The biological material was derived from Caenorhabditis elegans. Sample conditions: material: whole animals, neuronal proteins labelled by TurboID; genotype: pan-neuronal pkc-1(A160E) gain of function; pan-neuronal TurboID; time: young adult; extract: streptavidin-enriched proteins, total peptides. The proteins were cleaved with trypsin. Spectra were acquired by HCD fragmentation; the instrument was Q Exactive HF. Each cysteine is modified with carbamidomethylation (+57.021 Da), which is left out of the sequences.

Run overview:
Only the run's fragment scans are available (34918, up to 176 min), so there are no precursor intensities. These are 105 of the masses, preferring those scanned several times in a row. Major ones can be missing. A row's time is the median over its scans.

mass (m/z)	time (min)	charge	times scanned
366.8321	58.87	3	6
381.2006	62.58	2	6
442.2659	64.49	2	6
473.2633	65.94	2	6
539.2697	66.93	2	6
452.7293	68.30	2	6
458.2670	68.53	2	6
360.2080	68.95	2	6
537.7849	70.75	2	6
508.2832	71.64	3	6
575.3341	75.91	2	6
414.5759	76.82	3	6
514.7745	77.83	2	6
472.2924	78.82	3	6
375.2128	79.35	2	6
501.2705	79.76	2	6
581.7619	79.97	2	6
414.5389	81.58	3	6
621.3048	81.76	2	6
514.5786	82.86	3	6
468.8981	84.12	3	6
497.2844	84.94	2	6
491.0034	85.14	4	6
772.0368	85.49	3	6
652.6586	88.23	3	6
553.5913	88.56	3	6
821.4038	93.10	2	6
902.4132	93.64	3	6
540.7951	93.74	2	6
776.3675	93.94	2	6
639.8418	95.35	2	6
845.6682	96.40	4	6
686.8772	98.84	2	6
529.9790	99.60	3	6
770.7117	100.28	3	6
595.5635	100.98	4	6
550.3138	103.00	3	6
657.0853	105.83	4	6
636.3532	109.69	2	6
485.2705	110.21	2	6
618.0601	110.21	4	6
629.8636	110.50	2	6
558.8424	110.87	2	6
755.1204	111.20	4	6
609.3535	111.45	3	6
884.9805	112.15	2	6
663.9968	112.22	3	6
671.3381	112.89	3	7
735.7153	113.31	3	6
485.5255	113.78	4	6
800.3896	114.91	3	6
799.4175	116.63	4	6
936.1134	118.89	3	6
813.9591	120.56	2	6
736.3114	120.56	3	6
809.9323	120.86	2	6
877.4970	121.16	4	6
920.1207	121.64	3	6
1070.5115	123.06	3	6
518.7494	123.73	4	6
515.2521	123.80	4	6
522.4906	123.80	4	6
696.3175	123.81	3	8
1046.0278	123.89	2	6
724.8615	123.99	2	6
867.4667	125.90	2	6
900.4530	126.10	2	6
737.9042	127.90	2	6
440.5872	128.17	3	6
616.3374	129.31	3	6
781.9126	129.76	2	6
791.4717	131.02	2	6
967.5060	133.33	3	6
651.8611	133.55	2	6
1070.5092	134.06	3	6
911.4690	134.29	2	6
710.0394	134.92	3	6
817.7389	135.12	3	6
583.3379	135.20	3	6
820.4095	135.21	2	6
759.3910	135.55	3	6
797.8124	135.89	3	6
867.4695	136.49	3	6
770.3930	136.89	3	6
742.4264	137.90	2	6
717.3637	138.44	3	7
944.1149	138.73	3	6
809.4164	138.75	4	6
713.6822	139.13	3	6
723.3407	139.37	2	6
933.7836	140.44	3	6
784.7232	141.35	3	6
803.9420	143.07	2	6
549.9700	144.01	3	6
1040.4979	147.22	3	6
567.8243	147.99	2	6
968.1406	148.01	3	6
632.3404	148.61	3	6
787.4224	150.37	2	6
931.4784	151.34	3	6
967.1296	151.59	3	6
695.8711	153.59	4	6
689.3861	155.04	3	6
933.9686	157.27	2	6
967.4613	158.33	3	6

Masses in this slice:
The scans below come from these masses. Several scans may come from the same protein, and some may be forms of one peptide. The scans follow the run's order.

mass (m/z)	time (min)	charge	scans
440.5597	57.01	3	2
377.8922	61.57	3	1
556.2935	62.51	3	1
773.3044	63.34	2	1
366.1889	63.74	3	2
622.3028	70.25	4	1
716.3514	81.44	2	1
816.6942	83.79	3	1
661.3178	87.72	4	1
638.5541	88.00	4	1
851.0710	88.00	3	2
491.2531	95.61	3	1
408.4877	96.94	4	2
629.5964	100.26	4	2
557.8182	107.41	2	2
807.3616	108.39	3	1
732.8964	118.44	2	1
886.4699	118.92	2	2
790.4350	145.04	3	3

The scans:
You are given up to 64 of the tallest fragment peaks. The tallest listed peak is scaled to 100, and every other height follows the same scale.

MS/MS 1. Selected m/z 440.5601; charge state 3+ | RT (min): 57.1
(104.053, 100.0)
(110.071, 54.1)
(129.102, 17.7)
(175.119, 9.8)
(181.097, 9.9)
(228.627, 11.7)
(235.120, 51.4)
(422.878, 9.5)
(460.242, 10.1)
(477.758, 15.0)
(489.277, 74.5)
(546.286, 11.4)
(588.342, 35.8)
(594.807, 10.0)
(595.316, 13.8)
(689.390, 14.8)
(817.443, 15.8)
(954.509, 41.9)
What each peak is: imm. M 104.053, imm. H 110.071, y1 175.119, internal-PH 235.120, y8^2 477.758, y4 489.277, y9^2 546.286, y5 588.342, y10^2 594.807, y6 689.390, y7 817.443, y8 954.509
Peptide call: MPHHQTVTNVR (99%)

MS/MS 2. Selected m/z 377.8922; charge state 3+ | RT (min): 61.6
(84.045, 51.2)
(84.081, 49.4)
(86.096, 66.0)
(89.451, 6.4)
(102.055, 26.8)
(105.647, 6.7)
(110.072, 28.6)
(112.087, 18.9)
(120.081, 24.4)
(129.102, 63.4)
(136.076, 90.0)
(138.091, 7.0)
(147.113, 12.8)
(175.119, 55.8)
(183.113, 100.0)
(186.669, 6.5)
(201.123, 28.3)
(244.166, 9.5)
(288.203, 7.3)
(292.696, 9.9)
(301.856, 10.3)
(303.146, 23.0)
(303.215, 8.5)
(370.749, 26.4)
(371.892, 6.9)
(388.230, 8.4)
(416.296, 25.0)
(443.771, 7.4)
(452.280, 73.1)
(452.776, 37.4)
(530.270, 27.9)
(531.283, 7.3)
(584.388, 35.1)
What each peak is: imm. E-18 84.045, imm. K-17 84.081, imm. L/I 86.096, a1 102.055, imm. R-17 112.087, imm. Y 136.076, y1 175.119, a2 201.123, y5^2 292.696, y7^3 301.856, y2 303.215, y6^2 370.749, precursor-18^3 371.892, y3 416.296, y7-17^2 443.771, y7^2 452.280, b4-18 530.270, y5 584.388
Peptide call: EVYRPALKR (99%)

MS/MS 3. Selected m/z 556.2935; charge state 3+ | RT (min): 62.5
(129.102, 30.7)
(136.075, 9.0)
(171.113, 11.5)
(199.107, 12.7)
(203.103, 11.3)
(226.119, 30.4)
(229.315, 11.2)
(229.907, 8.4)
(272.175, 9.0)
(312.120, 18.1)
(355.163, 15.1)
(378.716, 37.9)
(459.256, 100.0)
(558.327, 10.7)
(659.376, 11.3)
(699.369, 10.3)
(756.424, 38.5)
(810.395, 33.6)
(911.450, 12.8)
What each peak is: y1-18 129.102, internal-PT-28 171.113, internal-PT 199.107, internal-PQ 226.119, internal-PQE 355.163, y7^2 378.716, y4 459.256, y5 558.327, y6 659.376, y7 756.424, b7 810.395, b8 911.450
Peptide call: KPQEPTETPTVPQSK (90%)

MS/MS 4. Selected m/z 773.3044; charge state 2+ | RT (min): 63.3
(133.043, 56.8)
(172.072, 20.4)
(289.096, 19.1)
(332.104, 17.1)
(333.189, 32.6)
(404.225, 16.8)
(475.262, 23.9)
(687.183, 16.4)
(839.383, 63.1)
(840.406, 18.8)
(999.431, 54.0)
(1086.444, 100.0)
What each peak is: imm. C(cam) 133.043, b2 172.072, internal-CQ 289.096, b3 332.104, y3 333.189, y4 404.225, y5 475.262, y8 839.383, y10 1086.444
Peptide call: GNCQSCGCFAAGTR (99%)

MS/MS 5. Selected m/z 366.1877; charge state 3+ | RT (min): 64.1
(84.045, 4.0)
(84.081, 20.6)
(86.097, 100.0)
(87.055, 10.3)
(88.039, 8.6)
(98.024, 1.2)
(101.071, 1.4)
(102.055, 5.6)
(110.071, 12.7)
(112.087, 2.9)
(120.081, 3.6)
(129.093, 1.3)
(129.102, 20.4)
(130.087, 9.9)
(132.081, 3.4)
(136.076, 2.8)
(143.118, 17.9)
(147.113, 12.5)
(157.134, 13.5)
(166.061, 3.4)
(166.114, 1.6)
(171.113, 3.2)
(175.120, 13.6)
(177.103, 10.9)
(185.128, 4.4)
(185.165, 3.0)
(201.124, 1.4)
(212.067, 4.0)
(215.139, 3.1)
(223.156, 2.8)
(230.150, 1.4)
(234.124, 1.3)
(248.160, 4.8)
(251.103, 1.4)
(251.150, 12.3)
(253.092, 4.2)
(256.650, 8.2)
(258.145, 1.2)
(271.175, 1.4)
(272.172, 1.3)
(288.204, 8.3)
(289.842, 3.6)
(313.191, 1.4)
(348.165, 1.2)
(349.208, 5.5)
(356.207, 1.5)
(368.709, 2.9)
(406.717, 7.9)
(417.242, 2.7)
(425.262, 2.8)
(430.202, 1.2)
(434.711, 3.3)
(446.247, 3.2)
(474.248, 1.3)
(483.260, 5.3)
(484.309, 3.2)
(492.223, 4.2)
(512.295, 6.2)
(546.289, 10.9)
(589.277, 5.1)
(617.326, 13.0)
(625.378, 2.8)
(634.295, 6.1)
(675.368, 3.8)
What each peak is: imm. E-18 84.045, imm. L/I 86.097, a1 87.055, imm. E 102.055, imm. H 110.071, imm. R-17 112.087, y1 175.120, b2-17 212.067, y4^2 256.650, y2-17 271.175, y2 288.204, y5^2 313.191, y6-18^2 368.709, y3 425.262, y4 512.295, y5 625.378
Peptide call: NNNELSHLR (99%)

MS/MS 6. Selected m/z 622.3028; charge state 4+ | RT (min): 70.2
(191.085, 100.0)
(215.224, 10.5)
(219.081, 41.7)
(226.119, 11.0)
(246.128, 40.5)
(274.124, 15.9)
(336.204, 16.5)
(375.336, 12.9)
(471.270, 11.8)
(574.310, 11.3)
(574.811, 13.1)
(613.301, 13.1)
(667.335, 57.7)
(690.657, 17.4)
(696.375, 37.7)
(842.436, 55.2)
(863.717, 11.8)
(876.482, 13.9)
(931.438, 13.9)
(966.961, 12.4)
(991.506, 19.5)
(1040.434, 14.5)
What each peak is: a2 191.085, b2 219.081, internal-VVH 336.204, y11^2 574.310, y11^2 13C 574.811, y13^2 667.335, y20^3 690.657, y18^2 931.438, y19^2 966.961, y9 991.506, b10 1040.434
Peptide call: SMVVHAGQDDLGEGVGDKAEESKK (90%)

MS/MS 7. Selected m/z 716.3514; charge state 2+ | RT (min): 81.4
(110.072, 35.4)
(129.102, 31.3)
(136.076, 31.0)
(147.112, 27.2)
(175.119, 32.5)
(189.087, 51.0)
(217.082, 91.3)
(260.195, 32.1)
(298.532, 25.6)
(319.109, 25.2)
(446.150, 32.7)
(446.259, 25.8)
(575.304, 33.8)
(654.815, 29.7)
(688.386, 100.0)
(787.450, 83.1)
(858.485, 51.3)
What each peak is: y1-18 129.102, y1 147.112, a2 189.087, b2 217.082, y2 260.195, b4 446.150, y4 446.259, y5 575.304, y6 688.386, y7 787.450, y8 858.485
Peptide call: SENDQAVIEGEIK (99%)

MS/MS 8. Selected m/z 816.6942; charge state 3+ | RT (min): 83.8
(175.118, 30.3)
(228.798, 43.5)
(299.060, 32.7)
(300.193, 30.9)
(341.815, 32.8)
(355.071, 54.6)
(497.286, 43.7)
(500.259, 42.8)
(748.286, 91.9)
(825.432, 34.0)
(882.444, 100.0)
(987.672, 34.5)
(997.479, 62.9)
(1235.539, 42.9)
What each peak is: y1 175.118, y4 500.259, b7 748.286, y7 825.432, y8 882.444, y9 997.479
Peptide call: SSAHSDYPISDQYDGPLDSTHR (90%)

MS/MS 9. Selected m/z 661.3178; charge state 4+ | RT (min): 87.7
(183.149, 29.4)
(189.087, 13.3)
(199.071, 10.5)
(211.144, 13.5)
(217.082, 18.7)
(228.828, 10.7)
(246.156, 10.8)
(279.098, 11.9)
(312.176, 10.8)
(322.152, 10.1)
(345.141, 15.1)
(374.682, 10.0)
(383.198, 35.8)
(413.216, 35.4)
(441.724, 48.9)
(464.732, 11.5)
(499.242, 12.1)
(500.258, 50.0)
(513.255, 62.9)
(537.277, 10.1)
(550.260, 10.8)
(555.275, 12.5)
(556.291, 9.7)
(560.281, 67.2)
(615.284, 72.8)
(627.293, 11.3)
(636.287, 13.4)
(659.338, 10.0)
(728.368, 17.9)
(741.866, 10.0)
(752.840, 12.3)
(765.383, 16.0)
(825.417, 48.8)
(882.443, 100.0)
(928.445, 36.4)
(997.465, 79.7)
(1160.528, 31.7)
What each peak is: internal-PI-28 183.149, internal-ST 189.087, internal-SE-18 199.071, internal-PI 211.144, internal-SE 217.082, internal-DY 279.098, y2 312.176, internal-PSH 322.152, internal-SEQ 345.141, b7-17^2 374.682, b7^2 383.198, y7^2 413.216, y8^2 441.724, b8^2 464.732, y9^2 499.242, y4 500.258, b9^2 513.255, b5 537.277, internal-PSHLD 550.260, internal-PISEQ 555.275, y5 615.284, y11-17^2 636.287, y6 728.368, b13^2 741.866, y13^2 752.840, b7 765.383, y7 825.417, y8 882.443, b8 928.445, y9 997.465, y10 1160.528
Peptide call: KSPSHLDYPISEQYDGPLDSTHR (99%)

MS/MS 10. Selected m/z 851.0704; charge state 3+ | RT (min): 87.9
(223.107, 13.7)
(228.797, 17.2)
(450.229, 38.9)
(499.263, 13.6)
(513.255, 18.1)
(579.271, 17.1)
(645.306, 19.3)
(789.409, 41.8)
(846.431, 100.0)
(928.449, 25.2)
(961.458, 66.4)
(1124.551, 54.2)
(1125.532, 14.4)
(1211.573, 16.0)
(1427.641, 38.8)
What each peak is: y4 450.229, b9^2 513.255, y5 579.271, y7 789.409, y8 846.431, b8 928.449, y9 961.458, y13 1427.641
Peptide call: KSPSHLDYPVSESYDGPLESTSR (90%)

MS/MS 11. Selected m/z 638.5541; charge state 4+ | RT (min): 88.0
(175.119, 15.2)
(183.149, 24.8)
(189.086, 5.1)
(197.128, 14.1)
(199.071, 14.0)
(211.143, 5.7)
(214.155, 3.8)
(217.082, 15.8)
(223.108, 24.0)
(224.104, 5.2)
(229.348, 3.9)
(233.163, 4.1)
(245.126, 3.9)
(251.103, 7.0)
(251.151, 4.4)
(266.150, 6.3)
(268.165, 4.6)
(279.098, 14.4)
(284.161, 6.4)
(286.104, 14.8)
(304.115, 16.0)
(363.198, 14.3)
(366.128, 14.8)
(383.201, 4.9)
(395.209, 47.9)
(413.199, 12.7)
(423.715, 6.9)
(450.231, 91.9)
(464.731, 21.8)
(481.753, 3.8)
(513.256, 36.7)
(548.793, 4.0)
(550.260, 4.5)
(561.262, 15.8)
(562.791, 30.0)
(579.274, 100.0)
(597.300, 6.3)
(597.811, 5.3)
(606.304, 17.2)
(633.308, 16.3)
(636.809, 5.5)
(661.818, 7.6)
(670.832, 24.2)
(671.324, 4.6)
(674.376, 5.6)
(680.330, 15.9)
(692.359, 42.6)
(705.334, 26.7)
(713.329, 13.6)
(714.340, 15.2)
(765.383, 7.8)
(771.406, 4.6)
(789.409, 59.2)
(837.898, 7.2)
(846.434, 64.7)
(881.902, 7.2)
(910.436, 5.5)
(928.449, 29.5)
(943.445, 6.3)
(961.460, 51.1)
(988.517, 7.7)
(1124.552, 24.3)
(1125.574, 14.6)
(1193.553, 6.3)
Same neutral mass as scan 10, in a different charge state and at about the same time. Shared peaks include scan 10's b8, b9^2, y4, y5, y7, y8 and y9.
What each peak is: y1 175.119, internal-PL-28 183.149, internal-ST 189.086, internal-PV 197.128, internal-SE-18 199.071, internal-PL 211.143, internal-SE 217.082, internal-SY-28 223.108, y2-17 245.126, internal-SY 251.103, internal-HL 251.151, internal-PVS-18 266.150, internal-GPL 268.165, internal-DY 279.098, internal-PVS 284.161, internal-SES-18 286.104, internal-SES 304.115, y3 363.198, internal-SYD 366.128, b7^2 383.201, y7^2 395.209, y8^2 423.715, y4 450.231, b8^2 464.731, b9^2 513.256, internal-PSHLD 550.260, y5-18 561.262, b10^2 562.791, y5 579.274, b11-18^2 597.300, b11^2 606.304, b12-18^2 661.818, b12^2 670.832, y6 692.359, b13-18^2 705.334, internal-PSHLDY 713.329, b13^2 714.340, b7 765.383, y7-18 771.406, y7 789.409, y8 846.434, b16^2 881.902, b8-18 910.436, b8 928.449, y9-18 943.445, y9 961.460, y11-18 1193.553
Peptide call: KSPSHLDYPVSESYDGPLESTSR (99%)

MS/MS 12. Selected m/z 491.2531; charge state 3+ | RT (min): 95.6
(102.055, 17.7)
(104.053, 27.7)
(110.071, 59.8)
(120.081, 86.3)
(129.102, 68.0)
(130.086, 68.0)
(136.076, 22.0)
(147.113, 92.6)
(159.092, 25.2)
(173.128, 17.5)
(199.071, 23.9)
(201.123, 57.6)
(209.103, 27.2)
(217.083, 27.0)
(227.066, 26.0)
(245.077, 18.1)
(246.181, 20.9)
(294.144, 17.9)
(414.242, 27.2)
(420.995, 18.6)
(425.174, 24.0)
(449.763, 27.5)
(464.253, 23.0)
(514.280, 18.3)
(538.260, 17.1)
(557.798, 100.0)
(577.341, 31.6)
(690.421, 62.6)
What each peak is: a1 102.055, imm. M 104.053, imm. H 110.071, y1-18 129.102, y1-17 130.086, y1 147.113, internal-LS-28 173.128, internal-LS 201.123, internal-AH 209.103, a2 217.083, b2-18 227.066, b2 245.077, y2 246.181, y7^2 414.242, internal-SEAH 425.174, y8^2 449.763, y4 464.253, y9^2 514.280, y10^2 557.798, y5 577.341, y6 690.421
Peptide call: EDLSEAHIIMSVK (99%)

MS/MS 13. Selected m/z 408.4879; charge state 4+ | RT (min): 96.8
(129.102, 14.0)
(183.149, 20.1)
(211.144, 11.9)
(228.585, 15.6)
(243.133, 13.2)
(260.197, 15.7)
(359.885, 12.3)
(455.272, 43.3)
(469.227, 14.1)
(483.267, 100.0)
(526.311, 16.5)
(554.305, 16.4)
What each peak is: y1-18 129.102, internal-PL-28 183.149, internal-PL 211.144, internal-LE 243.133, y2 260.197, y9^3 359.885, a5 455.272, internal-PLEE 469.227, b5 483.267, a6 526.311, b6 554.305
Peptide call: ARPSAAPLEEIVHIK (60%); else none of these (40%)

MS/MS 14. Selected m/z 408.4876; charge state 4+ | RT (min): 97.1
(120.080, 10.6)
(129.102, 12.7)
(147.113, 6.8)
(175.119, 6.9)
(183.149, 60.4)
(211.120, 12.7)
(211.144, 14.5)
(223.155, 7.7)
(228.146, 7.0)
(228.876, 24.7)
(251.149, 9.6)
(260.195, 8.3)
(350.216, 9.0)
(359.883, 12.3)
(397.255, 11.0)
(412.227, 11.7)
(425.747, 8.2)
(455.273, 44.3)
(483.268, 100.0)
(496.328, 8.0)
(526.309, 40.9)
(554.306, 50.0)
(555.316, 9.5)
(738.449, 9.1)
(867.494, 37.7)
What each peak is: y1-18 129.102, y1 147.113, internal-PL-28 183.149, b2-17 211.120, internal-PL 211.144, internal-HI-28 223.155, b2 228.146, internal-HI 251.149, y2 260.195, internal-IVH 350.216, y9^3 359.883, y3 397.255, b4 412.227, a5 455.273, b5 483.268, y4 496.328, a6 526.309, b6 554.306, y6 738.449, y7 867.494
Peptide call: ARPSAAPLEEIVHIK (99%)

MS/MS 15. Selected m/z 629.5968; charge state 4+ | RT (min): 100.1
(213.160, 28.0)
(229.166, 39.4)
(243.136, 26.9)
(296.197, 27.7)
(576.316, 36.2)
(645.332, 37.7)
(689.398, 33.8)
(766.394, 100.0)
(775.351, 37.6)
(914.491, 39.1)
What each peak is: internal-VI 213.160, internal-IE 243.136, internal-PVV 296.197, b5 576.316, y11^2 645.332, b6 689.398, y13^2 766.394
Peptide call: LPEHVIPVVIEESEKKDEPSLK (60%); else none of these (40%)

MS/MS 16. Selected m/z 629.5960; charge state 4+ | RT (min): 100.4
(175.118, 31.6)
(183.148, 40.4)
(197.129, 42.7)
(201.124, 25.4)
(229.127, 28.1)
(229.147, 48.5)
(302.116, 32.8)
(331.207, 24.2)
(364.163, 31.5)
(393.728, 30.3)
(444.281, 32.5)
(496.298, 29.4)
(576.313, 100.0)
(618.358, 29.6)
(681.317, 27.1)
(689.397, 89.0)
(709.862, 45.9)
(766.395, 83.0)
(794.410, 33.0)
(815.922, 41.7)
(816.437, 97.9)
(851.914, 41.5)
What each peak is: a2 183.148, internal-PV 197.129, internal-SL 201.124, internal-PEH 364.163, b7^2 393.728, y4 444.281, b5 576.313, b6 689.397, y13^2 766.395, y14^2 815.922, y7 816.437
Peptide call: LPEHVIPVVIEESEKKDEPSLK (90%)

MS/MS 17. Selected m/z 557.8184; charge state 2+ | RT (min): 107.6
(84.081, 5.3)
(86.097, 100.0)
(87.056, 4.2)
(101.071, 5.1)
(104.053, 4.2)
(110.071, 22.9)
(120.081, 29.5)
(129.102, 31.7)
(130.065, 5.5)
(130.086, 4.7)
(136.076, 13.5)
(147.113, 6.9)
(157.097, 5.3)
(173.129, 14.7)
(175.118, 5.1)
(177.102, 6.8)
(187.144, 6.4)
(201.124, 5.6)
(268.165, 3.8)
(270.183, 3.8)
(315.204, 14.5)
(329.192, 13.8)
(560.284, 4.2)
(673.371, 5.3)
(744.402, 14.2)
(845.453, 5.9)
What each peak is: imm. K-17 84.081, imm. L/I 86.097, imm. N 87.056, imm. M 104.053, a2 129.102, y1-17 130.086, y1 147.113, b2 157.097, y2-17 201.124, b3 270.183, y3 315.204, y5 560.284, y6 673.371, y7 744.402, y8 845.453
Peptide call: GVLTALMNPAK (99%)

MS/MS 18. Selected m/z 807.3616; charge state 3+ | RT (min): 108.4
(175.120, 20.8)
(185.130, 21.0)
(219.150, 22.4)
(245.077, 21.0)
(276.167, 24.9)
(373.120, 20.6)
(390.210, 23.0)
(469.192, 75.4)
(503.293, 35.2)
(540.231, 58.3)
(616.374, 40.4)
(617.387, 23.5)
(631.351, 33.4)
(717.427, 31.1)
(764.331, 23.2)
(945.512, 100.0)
What each peak is: y1 175.120, internal-PCD 373.120, y3 390.210, y4 503.293, y5 616.374, y6 717.427, y12^2 764.331
Peptide call: YGITQGCLPCDDCYTLIQSR (90%)

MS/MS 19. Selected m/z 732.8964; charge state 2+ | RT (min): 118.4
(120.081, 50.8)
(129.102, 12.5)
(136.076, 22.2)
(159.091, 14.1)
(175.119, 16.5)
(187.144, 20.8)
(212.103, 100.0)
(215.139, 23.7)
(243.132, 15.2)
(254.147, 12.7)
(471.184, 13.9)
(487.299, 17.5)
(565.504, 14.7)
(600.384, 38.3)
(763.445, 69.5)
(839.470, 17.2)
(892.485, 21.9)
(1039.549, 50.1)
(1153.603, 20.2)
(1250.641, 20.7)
What each peak is: imm. F 120.081, imm. Y 136.076, y1 175.119, a2 187.144, internal-PN 212.103, b2 215.139, y4 487.299, y5 600.384, y6 763.445, y7 892.485, y8 1039.549, y9 1153.603, y10 1250.641
Peptide call: LTPNFEYIAQLR (99%)

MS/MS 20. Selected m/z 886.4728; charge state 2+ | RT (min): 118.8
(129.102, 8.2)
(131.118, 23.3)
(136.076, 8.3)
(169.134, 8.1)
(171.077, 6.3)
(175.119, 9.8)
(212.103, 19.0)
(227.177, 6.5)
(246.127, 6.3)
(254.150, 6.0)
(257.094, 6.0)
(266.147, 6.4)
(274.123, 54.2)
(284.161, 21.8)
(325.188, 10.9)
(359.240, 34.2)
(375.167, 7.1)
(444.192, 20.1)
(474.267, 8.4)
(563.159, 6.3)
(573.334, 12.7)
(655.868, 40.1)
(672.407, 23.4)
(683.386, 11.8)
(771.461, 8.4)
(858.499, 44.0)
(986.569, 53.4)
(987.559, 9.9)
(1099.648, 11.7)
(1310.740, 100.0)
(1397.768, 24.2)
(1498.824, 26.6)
What each peak is: y1 175.119, internal-PN 212.103, a2 246.127, b2 274.123, internal-PNI 325.188, y3 359.240, b3 375.167, b4-18 444.192, y4 474.267, y5 573.334, y12^2 655.868, y6 672.407, y7 771.461, y8 858.499, y9 986.569, y10 1099.648, y12 1310.740, y13 1397.768, y14 1498.824
Peptide call: LCTSPNIQSVVVDIAR (99%)

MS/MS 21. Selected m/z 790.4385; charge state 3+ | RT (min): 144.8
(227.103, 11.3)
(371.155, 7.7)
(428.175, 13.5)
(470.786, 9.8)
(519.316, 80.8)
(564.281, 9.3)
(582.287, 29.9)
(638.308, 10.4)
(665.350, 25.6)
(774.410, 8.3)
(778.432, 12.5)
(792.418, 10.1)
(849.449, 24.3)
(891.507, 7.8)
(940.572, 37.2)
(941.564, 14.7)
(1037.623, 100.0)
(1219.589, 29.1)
What each peak is: internal-PE 227.103, internal-PASD 371.155, y8^2 470.786, y9^2 519.316, b5-18 564.281, b5 582.287, internal-PPEILD 665.350, b7-18 774.410, b7 792.418, b8 849.449, y8 940.572, y9 1037.623, b12 1219.589
Peptide call: EITHTPIGPASDLPPEILDILK (90%)

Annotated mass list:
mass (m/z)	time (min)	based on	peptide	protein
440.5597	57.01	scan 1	MPHHQTVTNVR	cnp-2
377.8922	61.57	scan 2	EVYRPALKR	aass-1
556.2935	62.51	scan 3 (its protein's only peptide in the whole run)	KPQEPTETPTVPQSK	snap-29 (rests on one peptide)
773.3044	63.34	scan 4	GNCQSCGCFAAGTR	lam-2
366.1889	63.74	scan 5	NNNELSHLR	cnp-2
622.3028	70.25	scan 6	SMVVHAGQDDLGEGVGDKAEESKK	sod-1
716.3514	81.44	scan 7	SENDQAVIEGEIK	sod-1
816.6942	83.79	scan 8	SSAHSDYPISDQYDGPLDSTHR	63 kDa sperm flagellar membrane protein (G5EBP5)
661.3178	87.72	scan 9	KSPSHLDYPISEQYDGPLDSTHR	63 kDa sperm flagellar membrane protein (G5EBP5)
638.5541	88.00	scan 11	KSPSHLDYPVSESYDGPLESTSR	63 kDa sperm flagellar membrane protein (G5EBP5)
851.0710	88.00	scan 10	KSPSHLDYPVSESYDGPLESTSR	63 kDa sperm flagellar membrane protein (G5EBP5)
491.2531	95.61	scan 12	EDLSEAHIIMSVK	aass-1
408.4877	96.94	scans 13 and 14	ARPSAAPLEEIVHIK	cnp-2
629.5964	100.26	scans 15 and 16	LPEHVIPVVIEESEKKDEPSLK	63 kDa sperm flagellar membrane protein (G5EBP5)
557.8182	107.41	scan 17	GVLTALMNPAK	aass-1
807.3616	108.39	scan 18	YGITQGCLPCDDCYTLIQSR	lam-2
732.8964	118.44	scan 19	LTPNFEYIAQLR	aass-1
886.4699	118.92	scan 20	LCTSPNIQSVVVDIAR	aass-1
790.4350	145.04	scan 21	EITHTPIGPASDLPPEILDILK	cnp-2

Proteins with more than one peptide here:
- Scans 1, 5, 14 and 21: 4 peptides of Calcineurin-interacting protein 2 (cnp-2, Q9U2D6). These scans cover residues 34-55, 204-212, 422-432 and 699-713 of its 732 residues. Scan 13 may belong here too.
- Scans 2, 12, 17, 19 and 20: 5 peptides of Saccharopine dehydrogenase (aass-1, U4PFH6). These scans cover residues 87-99, 478-489, 548-563, 684-694 and 929-937 of its 952 residues.
- Scans 4 and 18: 2 peptides of Laminin-like protein lam-2 (lam-2, Q18823). These scans cover residues 885-898 and 1032-1051 of its 1633 residues.
- Scans 6 and 7: 2 peptides of Superoxide dismutase [Cu-Zn] (sod-1, P34697). These scans cover residues 46-58 and 138-161 of its 180 residues.
- Scans 8, 9, 10, 11 and 16: 4 peptides of 63 kDa sperm flagellar membrane protein (CELE_ZC247.1, G5EBP5). These scans cover residues 359-380, 466-488, 2302-2324 and 2457-2478 of its 4389 residues. Scan 15 may belong here too.